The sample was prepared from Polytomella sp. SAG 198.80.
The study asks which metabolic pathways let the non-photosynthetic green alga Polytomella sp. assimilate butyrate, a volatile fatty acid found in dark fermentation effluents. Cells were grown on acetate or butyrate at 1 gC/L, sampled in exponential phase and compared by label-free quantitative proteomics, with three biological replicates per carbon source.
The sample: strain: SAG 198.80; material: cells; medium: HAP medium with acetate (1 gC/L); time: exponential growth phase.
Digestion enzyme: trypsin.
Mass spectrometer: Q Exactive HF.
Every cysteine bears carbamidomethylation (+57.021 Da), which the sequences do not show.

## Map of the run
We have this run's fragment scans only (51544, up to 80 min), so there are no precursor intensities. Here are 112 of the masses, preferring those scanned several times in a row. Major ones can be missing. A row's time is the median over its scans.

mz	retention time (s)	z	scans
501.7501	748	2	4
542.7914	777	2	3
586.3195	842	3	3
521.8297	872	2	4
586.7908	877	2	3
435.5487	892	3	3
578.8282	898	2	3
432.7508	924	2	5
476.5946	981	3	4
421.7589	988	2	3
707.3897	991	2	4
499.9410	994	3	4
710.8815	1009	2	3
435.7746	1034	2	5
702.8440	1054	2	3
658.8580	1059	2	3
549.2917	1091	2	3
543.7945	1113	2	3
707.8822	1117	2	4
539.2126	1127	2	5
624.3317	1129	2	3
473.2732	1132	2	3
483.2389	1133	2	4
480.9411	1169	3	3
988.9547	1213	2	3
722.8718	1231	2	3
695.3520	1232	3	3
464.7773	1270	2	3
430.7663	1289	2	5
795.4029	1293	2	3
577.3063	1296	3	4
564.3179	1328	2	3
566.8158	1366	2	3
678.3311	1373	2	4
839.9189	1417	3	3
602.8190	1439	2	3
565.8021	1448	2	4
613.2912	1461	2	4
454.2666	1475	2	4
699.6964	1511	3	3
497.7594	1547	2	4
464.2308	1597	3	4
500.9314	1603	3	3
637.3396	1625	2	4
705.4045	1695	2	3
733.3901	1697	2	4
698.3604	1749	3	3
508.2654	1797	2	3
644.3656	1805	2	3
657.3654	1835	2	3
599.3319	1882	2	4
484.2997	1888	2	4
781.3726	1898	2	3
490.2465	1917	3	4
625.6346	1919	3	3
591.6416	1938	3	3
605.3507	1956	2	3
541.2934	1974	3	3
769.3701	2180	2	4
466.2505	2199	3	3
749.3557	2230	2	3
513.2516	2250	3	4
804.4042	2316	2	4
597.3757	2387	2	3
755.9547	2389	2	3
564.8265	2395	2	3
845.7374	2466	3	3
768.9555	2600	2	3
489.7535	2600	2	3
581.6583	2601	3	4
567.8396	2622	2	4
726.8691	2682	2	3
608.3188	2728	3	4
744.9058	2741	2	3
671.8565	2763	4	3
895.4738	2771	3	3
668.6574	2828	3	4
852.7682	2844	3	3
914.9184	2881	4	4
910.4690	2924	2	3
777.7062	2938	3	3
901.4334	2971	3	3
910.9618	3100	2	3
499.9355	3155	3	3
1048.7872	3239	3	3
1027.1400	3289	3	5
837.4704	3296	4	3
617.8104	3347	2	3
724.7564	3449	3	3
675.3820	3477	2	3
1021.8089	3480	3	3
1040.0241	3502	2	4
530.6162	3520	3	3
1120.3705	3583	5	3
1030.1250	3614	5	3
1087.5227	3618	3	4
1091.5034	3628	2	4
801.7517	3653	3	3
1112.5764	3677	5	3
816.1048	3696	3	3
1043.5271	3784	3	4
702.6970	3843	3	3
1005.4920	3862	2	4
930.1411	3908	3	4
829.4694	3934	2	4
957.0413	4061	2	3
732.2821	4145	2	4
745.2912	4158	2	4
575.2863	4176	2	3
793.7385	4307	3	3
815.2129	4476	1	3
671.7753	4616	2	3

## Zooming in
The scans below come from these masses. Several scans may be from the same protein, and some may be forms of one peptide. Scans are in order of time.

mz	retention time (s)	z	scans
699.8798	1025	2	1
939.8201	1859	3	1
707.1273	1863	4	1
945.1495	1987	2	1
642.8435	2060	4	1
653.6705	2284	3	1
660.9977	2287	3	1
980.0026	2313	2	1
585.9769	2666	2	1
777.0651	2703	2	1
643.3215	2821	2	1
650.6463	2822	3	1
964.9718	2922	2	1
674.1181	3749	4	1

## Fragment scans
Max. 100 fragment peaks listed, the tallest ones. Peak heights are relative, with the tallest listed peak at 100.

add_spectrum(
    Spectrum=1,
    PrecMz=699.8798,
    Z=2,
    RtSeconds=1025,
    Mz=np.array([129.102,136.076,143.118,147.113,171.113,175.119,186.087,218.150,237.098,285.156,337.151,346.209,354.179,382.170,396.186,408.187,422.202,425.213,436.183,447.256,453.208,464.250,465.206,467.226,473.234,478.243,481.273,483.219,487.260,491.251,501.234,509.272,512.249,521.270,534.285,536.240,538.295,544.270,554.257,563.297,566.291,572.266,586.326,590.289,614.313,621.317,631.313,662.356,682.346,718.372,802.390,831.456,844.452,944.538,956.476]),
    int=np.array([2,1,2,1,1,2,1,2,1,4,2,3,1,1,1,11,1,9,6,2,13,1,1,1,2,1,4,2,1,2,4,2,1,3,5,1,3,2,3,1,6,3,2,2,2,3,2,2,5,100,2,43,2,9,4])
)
Call: not identified

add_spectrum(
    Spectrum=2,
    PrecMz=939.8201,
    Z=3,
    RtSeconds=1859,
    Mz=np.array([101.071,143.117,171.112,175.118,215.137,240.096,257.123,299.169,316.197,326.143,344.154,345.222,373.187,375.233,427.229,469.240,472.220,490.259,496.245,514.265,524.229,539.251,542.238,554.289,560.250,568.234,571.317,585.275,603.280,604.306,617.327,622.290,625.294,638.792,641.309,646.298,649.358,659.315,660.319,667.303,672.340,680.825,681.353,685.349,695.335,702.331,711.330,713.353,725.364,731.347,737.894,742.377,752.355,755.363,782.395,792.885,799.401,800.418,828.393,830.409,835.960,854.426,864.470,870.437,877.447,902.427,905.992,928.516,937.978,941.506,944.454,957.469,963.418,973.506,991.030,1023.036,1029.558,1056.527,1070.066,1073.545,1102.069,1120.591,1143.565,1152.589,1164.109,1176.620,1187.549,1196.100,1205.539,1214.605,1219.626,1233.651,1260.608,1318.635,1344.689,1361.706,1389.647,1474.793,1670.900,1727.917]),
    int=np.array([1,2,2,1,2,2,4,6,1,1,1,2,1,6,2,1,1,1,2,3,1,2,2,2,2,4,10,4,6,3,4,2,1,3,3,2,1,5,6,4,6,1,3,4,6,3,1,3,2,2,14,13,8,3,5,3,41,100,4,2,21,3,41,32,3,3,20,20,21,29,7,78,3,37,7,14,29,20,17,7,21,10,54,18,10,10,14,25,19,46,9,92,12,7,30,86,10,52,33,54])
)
Call: AVQQSTGTVAM[Oxidation]GPVIQGFTKPVNDLSR - 99%
Annotated peaks:
* 101.07 = Imm-Q
* 143.12 = a2
* 171.11 = b2
* 175.12 = y1
* 257.12 = QQ internal
* 299.17 = b3
* 326.14 = QQS-H2O internal
* 344.15 = QQS internal
* 375.23 = y3
* 427.23 = b4
* 490.26 = y4
* 496.25 = b5-H2O
* 514.27 = b5
* 604.31 = y5
* 617.33 = y11^2
* 672.34 = y12-H2O^2
* 681.35 = y12^2
* 685.35 = y6-H2O
* 737.89 = y13^2
* 755.36 = b8-H2O
* 800.42 = y7
* 835.96 = y15^2
* 854.43 = b9-H2O
* 864.47 = y16^2
* 905.99 = y17-CH4SO^2
* 928.52 = y8
* 937.98 = y17^2
* 941.51 = y18-CH4SO^2
* 973.51 = y18^2
* 1023.04 = y19^2
* 1029.56 = y9
* 1070.07 = y21-CH4SO^2
* 1073.55 = y20^2
* 1102.07 = y21^2
* 1120.59 = y22-CH4SO^2
* 1152.59 = y22^2
* 1164.11 = y23-CH4SO^2
* 1176.62 = y10
* 1196.10 = y23^2
* 1233.65 = y11
* 1344.69 = y12-NH3
* 1361.71 = y12
* 1474.79 = y13
* 1670.90 = y15
* 1727.92 = y16

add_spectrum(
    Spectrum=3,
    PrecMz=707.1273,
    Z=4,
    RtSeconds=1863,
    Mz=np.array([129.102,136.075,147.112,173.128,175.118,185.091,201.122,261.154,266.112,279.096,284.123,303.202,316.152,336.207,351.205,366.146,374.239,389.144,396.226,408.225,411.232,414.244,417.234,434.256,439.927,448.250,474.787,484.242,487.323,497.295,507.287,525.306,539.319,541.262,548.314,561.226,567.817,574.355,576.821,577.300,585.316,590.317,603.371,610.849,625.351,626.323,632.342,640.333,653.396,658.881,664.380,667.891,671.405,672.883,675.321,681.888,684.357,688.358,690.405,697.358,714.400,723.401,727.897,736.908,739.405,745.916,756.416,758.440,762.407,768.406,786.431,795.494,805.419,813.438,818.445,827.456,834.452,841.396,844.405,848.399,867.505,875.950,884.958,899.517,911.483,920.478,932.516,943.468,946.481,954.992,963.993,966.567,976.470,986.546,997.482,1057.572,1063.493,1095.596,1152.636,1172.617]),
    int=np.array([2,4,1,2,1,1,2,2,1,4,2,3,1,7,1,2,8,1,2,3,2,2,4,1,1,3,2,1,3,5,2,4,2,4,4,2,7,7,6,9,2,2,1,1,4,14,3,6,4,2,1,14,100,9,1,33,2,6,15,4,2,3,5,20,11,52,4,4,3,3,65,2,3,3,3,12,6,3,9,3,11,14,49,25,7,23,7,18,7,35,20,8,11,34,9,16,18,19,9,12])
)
Call: EKRPDIKVEGPLQYDASIDPSIAGVK - 98%
Annotated peaks:
* 129.10 = y1-H2O
* 136.08 = Imm-Y
* 147.11 = y1
* 173.13 = SI-CO internal
* 185.09 = PS internal
* 201.12 = SI internal
* 266.11 = EGP-H2O internal
* 279.10 = YD internal
* 284.12 = EGP internal
* 303.20 = y3
* 336.21 = y7^2
* 374.24 = y4
* 414.24 = b3
* 417.23 = b11^3
* 434.26 = b7^2
* 474.79 = b8-H2O^2
* 487.32 = y5
* 548.31 = b9^2
* 567.82 = b10-H2O^2
* 574.36 = y6
* 576.82 = b10^2
* 590.32 = b15^3
* 625.35 = b11^2
* 626.32 = b5
* 653.40 = y7-H2O
* 671.41 = y7
* 672.88 = b12-H2O^2
* 681.89 = b12^2
* 736.91 = b13-H2O^2
* 739.41 = b6
* 745.92 = b13^2
* 786.43 = y8
* 818.45 = b14-H2O^2
* 827.46 = b14^2
* 867.51 = b7
* 875.95 = b15-H2O^2
* 884.96 = b15^2
* 899.52 = y9
* 911.48 = b16-H2O^2
* 920.48 = b16^2
* 954.99 = b17-H2O^2
* 963.99 = b17^2
* 966.57 = b8
* 986.55 = y10
* 1057.57 = y11
* 1095.60 = b9
* 1152.64 = b10
* 1172.62 = y12

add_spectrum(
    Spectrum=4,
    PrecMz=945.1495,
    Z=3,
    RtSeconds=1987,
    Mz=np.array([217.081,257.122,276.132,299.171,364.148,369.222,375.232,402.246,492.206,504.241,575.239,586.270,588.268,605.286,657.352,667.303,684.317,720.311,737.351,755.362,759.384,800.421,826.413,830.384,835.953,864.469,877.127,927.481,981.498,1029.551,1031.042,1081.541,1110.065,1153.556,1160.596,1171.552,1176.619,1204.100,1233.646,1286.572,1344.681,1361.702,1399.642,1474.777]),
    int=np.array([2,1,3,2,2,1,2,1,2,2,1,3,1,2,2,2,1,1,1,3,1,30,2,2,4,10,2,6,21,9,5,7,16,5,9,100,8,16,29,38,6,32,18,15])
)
Against scan 2, the neutral mass is about 15.99 Da heavier. Shared peaks include that scan's y7, y9, y10, y11, y12, y13, y15^2 and y16^2. Shifted by that mass, divided by the ion's charge: scan 2's y18^2 to 981.50, y19^2 to 1031.04, y20^2 to 1081.54, y21^2 to 1110.07, y22^2 to 1160.60.
Call: AVQQSTGTVAM[Dioxidation]GPVIQGFTKPVNDLSR - 90%
Annotated peaks:
* 257.12 = QQ internal
* 299.17 = b3
* 375.23 = y3
* 755.36 = b8-H2O
* 800.42 = y7
* 835.95 = y15^2
* 864.47 = y16^2
* 981.50 = y18^2
* 1029.55 = y9
* 1031.04 = y19^2
* 1081.54 = y20^2
* 1110.07 = y21^2
* 1160.60 = y22^2
* 1176.62 = y10
* 1204.10 = y23^2
* 1233.65 = y11
* 1344.68 = y12-NH3
* 1361.70 = y12
* 1474.78 = y13

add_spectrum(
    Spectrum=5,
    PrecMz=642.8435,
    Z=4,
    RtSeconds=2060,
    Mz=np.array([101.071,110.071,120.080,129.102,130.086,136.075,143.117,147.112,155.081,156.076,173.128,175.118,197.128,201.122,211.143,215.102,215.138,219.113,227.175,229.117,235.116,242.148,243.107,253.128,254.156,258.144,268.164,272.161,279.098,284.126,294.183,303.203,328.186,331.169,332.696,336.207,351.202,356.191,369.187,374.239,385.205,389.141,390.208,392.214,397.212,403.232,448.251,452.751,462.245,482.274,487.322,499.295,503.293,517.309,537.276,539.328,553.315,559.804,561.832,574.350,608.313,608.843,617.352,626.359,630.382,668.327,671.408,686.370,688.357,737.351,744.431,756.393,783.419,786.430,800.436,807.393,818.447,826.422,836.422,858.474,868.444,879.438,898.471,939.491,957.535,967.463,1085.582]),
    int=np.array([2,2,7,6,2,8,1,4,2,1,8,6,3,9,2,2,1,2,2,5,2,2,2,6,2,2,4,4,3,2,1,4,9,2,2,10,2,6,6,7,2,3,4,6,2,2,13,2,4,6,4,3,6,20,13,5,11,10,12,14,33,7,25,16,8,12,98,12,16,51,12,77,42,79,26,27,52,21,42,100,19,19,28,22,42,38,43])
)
Compared with scan 3, this peptide measures about 257.14 Da lighter. The peaks in common include that scan's y1, y3, y4, y5, y6, y7, y7^2 and y8. Shifted by that mass, divided by the ion's charge: scan 3's b5 to 369.19 (b3 here), b6 to 482.27 (b4 here), b10^2 to 448.25 (b8^2 here), b12^2 to 553.32 (b10^2 here), b13^2 to 617.35 (b11^2 here).
Call: RPDIKVEGPLQYDASIDPSIAGVK - 99%
Annotated peaks:
* 101.07 = Imm-Q
* 129.10 = y1-H2O
* 130.09 = y1-NH3
* 136.08 = Imm-Y
* 147.11 = y1
* 242.15 = IAG internal
* 254.16 = b2
* 268.16 = GPL internal
* 272.16 = ASI internal
* 303.20 = y3
* 336.21 = y7^2
* 369.19 = b3
* 374.24 = y4
* 385.21 = y8-NH3^2
* 448.25 = b8^2
* 482.27 = b4
* 487.32 = y5
* 553.32 = b10^2
* 574.35 = y6
* 608.84 = b11-NH3^2
* 617.35 = b11^2
* 671.41 = y7
* 756.39 = b13^2
* 786.43 = y8
* 826.42 = b15-H2O^2

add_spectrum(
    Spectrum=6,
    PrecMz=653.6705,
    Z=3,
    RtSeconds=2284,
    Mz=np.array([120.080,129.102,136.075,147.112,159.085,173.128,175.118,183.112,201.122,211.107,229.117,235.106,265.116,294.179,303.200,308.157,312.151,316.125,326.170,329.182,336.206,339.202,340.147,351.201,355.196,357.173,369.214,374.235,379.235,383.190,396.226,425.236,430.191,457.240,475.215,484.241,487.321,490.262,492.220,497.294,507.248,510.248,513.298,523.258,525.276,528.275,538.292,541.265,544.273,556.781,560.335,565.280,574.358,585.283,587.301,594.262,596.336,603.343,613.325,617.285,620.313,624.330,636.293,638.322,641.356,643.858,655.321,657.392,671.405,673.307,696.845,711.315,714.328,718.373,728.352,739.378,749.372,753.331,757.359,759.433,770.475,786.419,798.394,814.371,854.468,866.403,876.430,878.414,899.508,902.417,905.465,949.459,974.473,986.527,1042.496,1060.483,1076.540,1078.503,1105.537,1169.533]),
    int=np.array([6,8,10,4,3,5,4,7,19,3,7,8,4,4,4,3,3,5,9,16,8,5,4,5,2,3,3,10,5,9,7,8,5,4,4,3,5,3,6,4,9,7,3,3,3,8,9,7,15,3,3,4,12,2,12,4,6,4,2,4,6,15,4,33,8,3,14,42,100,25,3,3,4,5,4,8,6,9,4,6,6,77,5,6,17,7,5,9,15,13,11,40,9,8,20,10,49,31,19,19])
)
Relative to scan 5, this peptide measures about 609.36 Da lighter. Recurring here: that scan's y1, y3, y4, y5, y6, y7, y7^2 and y8.
Call: VEGPLQYDASIDPSIAGVK - 99%
Annotated peaks:
* 129.10 = y1-H2O
* 136.08 = Imm-Y
* 147.11 = y1
* 201.12 = a2
* 211.11 = b2-H2O
* 229.12 = b2
* 303.20 = y3
* 326.17 = IDP internal
* 329.18 = SIAG internal
* 336.21 = y7^2
* 339.20 = PLQ internal
* 355.20 = a4
* 369.21 = PSIA internal
* 374.24 = y4
* 383.19 = b4
* 487.32 = y5
* 574.36 = y6
* 596.34 = a6
* 617.29 = PLQYD internal
* 624.33 = b6
* 671.41 = y7
* 786.42 = y8
* 899.51 = y9
* 902.42 = b8
* 1060.48 = b10

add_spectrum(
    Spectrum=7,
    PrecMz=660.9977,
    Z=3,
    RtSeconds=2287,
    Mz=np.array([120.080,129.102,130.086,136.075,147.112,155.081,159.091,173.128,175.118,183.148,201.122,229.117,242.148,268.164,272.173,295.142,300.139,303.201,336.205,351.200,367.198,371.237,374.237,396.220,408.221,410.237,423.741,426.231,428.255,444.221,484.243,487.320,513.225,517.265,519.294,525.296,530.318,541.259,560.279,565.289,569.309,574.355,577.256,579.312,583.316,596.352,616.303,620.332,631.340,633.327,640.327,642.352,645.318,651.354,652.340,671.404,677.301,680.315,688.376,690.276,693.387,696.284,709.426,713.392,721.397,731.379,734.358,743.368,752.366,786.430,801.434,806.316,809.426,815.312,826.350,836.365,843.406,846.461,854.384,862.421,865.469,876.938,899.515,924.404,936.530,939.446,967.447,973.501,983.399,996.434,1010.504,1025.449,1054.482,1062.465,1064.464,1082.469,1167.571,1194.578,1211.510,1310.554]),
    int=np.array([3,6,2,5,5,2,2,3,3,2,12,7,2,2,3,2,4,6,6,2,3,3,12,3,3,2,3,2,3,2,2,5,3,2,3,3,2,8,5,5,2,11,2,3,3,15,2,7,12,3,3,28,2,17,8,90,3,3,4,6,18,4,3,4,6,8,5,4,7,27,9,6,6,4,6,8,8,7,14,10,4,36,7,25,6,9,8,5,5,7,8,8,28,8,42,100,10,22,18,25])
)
Against scan 6, the neutral mass is about 21.98 Da heavier. Recurring here: that scan's y3, y4, y5, y6, y7, y7^2, y8 and y9. Shifted by that mass: that scan's b8 to 924.40, b10 to 1082.47.
Call: VEGPLQYDASIDPSIAGVK with a sodium ion in place of a proton (+21.982 Da) (unlocalised) - 90%
Annotated peaks:
* 129.10 = y1-H2O
* 130.09 = y1-NH3
* 136.08 = Imm-Y
* 147.11 = y1
* 155.08 = GP internal
* 201.12 = a2
* 229.12 = b2
* 242.15 = LQ internal
* 268.16 = GPL internal
* 303.20 = y3
* 336.21 = y7^2
* 374.24 = y4
* 396.22 = GPLQ internal
* 426.23 = PSIAG internal
* 487.32 = y5
* 525.30 = PSIAGV internal
* 574.36 = y6
* 671.40 = y7
* 734.36 = y14-H2O^2
* 786.43 = y8
* 876.94 = y17^2
* 899.52 = y9
* 924.40 = b8
* 1054.48 = a10
* 1064.46 = b10-H2O
* 1082.47 = b10

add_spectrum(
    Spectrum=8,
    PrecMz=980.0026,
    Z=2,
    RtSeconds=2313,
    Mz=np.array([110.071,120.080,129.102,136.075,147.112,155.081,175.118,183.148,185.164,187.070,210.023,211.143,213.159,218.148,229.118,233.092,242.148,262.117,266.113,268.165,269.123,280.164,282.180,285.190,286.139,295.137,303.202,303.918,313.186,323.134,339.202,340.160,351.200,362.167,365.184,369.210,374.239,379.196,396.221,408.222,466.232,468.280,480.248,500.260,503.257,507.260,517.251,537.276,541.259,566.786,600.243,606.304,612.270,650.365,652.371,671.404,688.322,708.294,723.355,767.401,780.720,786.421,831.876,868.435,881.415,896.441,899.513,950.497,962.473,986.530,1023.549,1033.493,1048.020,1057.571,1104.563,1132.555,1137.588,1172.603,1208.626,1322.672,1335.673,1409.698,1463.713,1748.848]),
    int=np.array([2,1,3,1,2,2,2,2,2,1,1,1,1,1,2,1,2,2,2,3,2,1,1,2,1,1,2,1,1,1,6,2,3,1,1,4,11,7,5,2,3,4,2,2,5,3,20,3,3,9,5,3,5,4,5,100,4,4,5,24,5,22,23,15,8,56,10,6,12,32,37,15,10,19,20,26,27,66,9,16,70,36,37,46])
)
Same neutral mass as scan 6, in a different charge state and at about the same time. The peaks in common include scan 6's b2, y1, y3, y4, y7, y8 and y9.
Call: VEGPLQYDASIDPSIAGVK - 99%
Annotated peaks:
* 129.10 = y1-H2O
* 136.08 = Imm-Y
* 147.11 = y1
* 229.12 = b2
* 242.15 = IAG internal
* 268.17 = GPL internal
* 285.19 = y3-H2O
* 286.14 = b3
* 303.20 = y3
* 339.20 = PLQ internal
* 365.18 = b4-H2O
* 369.21 = PSIA internal
* 374.24 = y4
* 396.22 = GPLQ internal
* 671.40 = y7
* 688.32 = PLQYDA internal
* 723.36 = y14-H2O^2
* 786.42 = y8
* 899.51 = y9
* 986.53 = y10
* 1057.57 = y11
* 1172.60 = y12
* 1335.67 = y13
* 1463.71 = y14

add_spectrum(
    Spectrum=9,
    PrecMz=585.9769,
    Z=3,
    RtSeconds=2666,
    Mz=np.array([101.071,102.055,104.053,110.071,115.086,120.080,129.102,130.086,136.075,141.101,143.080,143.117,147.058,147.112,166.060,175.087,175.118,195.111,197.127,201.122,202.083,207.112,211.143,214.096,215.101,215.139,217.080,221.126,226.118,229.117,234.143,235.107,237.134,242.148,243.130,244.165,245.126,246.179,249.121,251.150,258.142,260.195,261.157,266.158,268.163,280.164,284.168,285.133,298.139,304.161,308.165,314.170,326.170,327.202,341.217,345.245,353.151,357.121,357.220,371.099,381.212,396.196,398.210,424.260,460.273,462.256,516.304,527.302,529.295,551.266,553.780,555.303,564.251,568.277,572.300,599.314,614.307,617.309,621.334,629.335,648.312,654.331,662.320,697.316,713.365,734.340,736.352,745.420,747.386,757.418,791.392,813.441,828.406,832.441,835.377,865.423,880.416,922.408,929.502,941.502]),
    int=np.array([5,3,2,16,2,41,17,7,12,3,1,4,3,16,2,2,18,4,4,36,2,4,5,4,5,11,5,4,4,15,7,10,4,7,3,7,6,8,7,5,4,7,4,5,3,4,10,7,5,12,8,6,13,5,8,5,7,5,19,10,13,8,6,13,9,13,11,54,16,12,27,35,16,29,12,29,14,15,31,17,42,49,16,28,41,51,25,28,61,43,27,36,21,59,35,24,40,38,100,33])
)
Call: unassigned

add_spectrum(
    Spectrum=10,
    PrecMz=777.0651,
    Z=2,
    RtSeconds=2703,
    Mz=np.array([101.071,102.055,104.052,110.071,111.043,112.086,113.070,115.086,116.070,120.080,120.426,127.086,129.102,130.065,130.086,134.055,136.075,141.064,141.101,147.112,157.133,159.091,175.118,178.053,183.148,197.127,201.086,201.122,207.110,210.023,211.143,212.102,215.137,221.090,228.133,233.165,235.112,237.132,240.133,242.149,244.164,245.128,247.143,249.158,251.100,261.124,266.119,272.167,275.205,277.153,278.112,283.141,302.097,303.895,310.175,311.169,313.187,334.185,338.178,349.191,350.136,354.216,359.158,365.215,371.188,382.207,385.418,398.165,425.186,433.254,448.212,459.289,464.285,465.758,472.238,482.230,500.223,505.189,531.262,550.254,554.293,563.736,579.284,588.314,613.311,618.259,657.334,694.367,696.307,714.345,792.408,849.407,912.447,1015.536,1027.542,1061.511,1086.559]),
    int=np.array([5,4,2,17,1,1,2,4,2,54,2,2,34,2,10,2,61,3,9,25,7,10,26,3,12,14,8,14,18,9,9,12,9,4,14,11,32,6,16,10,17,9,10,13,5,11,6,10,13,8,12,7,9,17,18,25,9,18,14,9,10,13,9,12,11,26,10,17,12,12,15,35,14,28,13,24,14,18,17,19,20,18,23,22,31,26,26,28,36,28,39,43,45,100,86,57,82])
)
Call: no confident match

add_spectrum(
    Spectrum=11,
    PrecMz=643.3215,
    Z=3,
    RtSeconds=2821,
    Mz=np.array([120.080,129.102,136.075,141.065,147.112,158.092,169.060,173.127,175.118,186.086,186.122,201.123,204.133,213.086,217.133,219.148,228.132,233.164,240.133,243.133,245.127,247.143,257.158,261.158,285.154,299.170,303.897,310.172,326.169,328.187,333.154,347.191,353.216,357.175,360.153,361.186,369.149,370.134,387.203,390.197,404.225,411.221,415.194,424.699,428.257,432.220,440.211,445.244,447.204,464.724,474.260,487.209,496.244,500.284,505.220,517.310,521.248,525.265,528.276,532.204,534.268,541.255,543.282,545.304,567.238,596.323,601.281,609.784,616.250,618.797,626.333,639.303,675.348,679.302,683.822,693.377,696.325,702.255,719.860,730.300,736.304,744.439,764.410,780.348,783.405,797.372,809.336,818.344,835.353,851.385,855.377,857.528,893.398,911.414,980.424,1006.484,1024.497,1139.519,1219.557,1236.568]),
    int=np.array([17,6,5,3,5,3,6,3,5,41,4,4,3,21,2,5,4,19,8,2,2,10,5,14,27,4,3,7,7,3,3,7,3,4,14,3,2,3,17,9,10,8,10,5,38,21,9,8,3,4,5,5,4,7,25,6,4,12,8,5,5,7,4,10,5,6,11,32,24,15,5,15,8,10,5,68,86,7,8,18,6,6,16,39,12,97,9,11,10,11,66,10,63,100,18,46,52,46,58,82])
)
Call: ANVFIFPDLNTGNNTYK - 99%
Annotated peaks:
* 120.08 = Imm-F
* 129.10 = y1-H2O
* 136.08 = Imm-Y
* 147.11 = y1
* 158.09 = a2
* 169.06 = b2-NH3
* 186.09 = b2
* 213.09 = PD internal
* 217.13 = FP-CO internal
* 219.15 = VF-CO internal
* 228.13 = LN internal
* 233.16 = FI-CO internal
* 245.13 = FP internal
* 247.14 = VF internal
* 257.16 = a3
* 261.16 = FI internal
* 285.15 = b3
* 310.17 = y2
* 326.17 = PDL internal
* 360.15 = FPD internal
* 361.19 = NVF internal
* 404.23 = a4
* 411.22 = y3
* 415.19 = b4-NH3
* 432.22 = b4
* 440.21 = PDLN internal
* 447.20 = y8-H2O^2
* 517.31 = a5
* 525.27 = y4
* 528.28 = b5-NH3
* 541.26 = PDLNT internal
* 545.30 = b5
* 609.78 = y11-H2O^2
* 618.80 = y11^2
* 639.30 = y5
* 675.35 = b6-NH3
* 679.30 = y6-NH3
* 696.33 = y6
* 780.35 = y7-NH3
* 797.37 = y7
* 893.40 = y8-H2O
* 911.41 = y8
* 1006.48 = y9-H2O
* 1024.50 = y9
* 1139.52 = y10
* 1219.56 = y11-NH3
* 1236.57 = y11

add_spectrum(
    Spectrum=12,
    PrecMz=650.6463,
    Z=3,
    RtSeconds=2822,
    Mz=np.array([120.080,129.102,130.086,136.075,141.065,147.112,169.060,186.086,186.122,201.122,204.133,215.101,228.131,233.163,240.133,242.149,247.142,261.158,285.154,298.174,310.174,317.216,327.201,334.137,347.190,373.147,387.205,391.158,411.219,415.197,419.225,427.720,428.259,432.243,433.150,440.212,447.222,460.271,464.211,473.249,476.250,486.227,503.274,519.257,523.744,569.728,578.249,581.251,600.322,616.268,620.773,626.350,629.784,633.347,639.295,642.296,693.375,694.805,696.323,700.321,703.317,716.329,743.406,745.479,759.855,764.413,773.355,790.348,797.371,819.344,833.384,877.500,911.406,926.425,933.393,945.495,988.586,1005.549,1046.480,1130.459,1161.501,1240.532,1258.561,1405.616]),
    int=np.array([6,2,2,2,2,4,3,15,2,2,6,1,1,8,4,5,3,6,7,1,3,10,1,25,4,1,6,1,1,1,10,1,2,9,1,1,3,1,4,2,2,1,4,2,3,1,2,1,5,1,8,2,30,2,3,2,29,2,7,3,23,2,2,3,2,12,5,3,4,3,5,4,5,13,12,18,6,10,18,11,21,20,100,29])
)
Compared with scan 11, the neutral mass is about 21.97 Da heavier. The peaks in common include that scan's b3, y1, y2, y3, y5, y6, y7 and y8. Moved by the same mass, divided by the ion's charge: that scan's y10 to 1161.50, y11 to 1258.56, y11^2 to 629.78.
Call: ANVFIFPDLNTGNNTYK with a sodium ion in place of a proton (+21.982 Da); the site is not settled - 90%
Annotated peaks:
* 120.08 = Imm-F
* 129.10 = y1-H2O
* 130.09 = y1-NH3
* 136.08 = Imm-Y
* 147.11 = y1
* 169.06 = b2-NH3
* 186.09 = b2
* 228.13 = LN internal
* 233.16 = FI-CO internal
* 247.14 = VF internal
* 261.16 = FI internal
* 285.15 = b3
* 310.17 = y2
* 411.22 = y3
* 415.20 = b4-NH3
* 581.25 = y10^2
* 620.77 = y11-H2O^2
* 629.78 = y11^2
* 639.30 = y5
* 694.81 = y12-NH3^2
* 696.32 = y6
* 703.32 = y12^2
* 759.86 = y13^2
* 797.37 = y7
* 833.38 = y14^2
* 911.41 = y8
* 926.43 = b8
* 1161.50 = y10
* 1240.53 = y11-H2O
* 1258.56 = y11
* 1405.62 = y12

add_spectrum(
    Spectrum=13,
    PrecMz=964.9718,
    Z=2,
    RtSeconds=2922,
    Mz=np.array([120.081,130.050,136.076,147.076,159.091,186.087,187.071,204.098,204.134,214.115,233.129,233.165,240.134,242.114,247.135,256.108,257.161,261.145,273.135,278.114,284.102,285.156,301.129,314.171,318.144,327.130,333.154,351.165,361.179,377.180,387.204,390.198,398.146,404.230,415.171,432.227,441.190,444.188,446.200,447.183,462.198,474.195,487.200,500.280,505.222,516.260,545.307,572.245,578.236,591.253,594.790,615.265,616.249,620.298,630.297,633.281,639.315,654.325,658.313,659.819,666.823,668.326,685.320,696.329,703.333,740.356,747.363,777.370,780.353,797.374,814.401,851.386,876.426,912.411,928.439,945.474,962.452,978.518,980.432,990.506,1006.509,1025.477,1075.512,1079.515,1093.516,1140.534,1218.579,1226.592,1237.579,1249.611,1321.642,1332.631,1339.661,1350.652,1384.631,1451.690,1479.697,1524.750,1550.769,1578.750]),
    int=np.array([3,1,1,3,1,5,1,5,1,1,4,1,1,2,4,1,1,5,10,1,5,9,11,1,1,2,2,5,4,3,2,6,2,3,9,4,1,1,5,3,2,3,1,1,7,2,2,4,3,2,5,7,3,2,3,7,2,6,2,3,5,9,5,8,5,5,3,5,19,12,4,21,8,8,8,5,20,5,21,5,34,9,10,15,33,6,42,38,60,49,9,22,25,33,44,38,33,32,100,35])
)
Relative to scan 11, this peptide measures about 0.99 Da heavier. Shared peaks include scan 11's b2, b3, b4, b5, y5, y6 and y7. Moved by the same mass: scan 11's y8 to 912.41, y9 to 1025.48, y11 to 1237.58.
Call: ANVFIFPDLN[Deamidated]TGNNTYK - 99%
Annotated peaks:
* 120.08 = Imm-F
* 136.08 = Imm-Y
* 186.09 = b2
* 257.16 = a3
* 285.16 = b3
* 404.23 = a4
* 432.23 = b4
* 545.31 = b5
* 639.32 = y5
* 696.33 = y6
* 740.36 = y13-H2O^2
* 780.35 = y7-NH3
* 797.37 = y7
* 814.40 = y14-NH3^2
* 912.41 = y8
* 1025.48 = y9
* 1140.53 = y10
* 1237.58 = y11
* 1384.63 = y12
* 1479.70 = y13-H2O

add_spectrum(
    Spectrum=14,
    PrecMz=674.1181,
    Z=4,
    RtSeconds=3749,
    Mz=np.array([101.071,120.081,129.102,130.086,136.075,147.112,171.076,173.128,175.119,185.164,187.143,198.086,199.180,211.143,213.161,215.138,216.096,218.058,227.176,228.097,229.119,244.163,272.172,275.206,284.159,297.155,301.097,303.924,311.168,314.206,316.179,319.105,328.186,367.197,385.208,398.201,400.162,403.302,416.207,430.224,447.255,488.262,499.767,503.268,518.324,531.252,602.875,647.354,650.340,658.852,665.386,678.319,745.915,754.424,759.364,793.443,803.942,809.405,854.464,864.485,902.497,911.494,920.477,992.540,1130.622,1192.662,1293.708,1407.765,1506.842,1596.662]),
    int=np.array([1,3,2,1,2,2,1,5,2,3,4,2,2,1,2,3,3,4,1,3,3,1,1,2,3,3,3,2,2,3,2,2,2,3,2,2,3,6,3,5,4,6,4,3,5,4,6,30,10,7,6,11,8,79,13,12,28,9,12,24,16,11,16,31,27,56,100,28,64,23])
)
Call: GCTVLDIINTVTITSIQAQFDKKK - 99%
Annotated peaks:
* 101.07 = Imm-Q
* 120.08 = Imm-F
* 129.10 = y1-H2O
* 130.09 = y1-NH3
* 147.11 = y1
* 187.14 = TI-CO internal
* 198.09 = NT-H2O internal
* 199.18 = II-CO internal
* 215.14 = TI internal
* 216.10 = NT internal
* 218.06 = b2
* 227.18 = II internal
* 229.12 = LD internal
* 275.21 = y2
* 301.10 = b3-H2O
* 314.21 = TVL internal
* 319.11 = b3
* 328.19 = VLD internal
* 400.16 = b4-H2O
* 403.30 = y3
* 416.21 = NTVT internal
* 430.22 = TSIQ internal
* 488.26 = y8-NH3^2
* 518.32 = y4
* 531.25 = b5
* 647.35 = y11^2
* 665.39 = y5
* 745.92 = y13-NH3^2
* 754.42 = y13^2
* 759.36 = b7
* 793.44 = y6
* 803.94 = y14^2
* 854.46 = y15^2
* 864.49 = y7
* 902.50 = y16-H2O^2
* 911.49 = y16^2
* 992.54 = y8
* 1192.66 = y10
* 1293.71 = y11

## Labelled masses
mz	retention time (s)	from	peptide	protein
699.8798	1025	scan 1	unknown	-
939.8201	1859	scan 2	AVQQSTGTVAM[Oxidation]GPVIQGFTKPVNDLSR	Phosphate acetyltransferase (A0A7S0VCB8)
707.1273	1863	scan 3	EKRPDIKVEGPLQYDASIDPSIAGVK	Phosphate acetyltransferase (A0A7S0VCB8)
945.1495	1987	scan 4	AVQQSTGTVAM[Dioxidation]GPVIQGFTKPVNDLSR	Phosphate acetyltransferase (A0A7S0VCB8)
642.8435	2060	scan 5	RPDIKVEGPLQYDASIDPSIAGVK	Phosphate acetyltransferase (A0A7S0VCB8)
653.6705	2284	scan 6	VEGPLQYDASIDPSIAGVK	Phosphate acetyltransferase (A0A7S0VCB8)
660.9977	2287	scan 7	VEGPLQYDASIDPSIAGVK with a sodium ion in place of a proton (+21.982 Da); the site is not settled	Phosphate acetyltransferase (A0A7S0VCB8)
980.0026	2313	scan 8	VEGPLQYDASIDPSIAGVK	Phosphate acetyltransferase (A0A7S0VCB8)
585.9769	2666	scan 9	unknown	-
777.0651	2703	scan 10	unknown	-
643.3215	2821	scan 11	ANVFIFPDLNTGNNTYK	Phosphate acetyltransferase (A0A7S0VCB8)
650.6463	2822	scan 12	ANVFIFPDLNTGNNTYK, carrying a sodium ion in place of a proton (+21.982 Da) at an undetermined site	Phosphate acetyltransferase (A0A7S0VCB8)
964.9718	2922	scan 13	ANVFIFPDLN[Deamidated]TGNNTYK	Phosphate acetyltransferase (A0A7S0VCB8)
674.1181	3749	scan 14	GCTVLDIINTVTITSIQAQFDKKK	Phosphate acetyltransferase (A0A7S0VCB8)

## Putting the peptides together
- Scans 2, 3, 4, 5, 6, 7, 8, 11, 12, 13 and 14: 6 peptides of Phosphate acetyltransferase (PPAR00522_LOCUS16379, A0A7S0VCB8, Polytomella parva). These scans cover residues 478-503 and 514-581 of its 583 residues.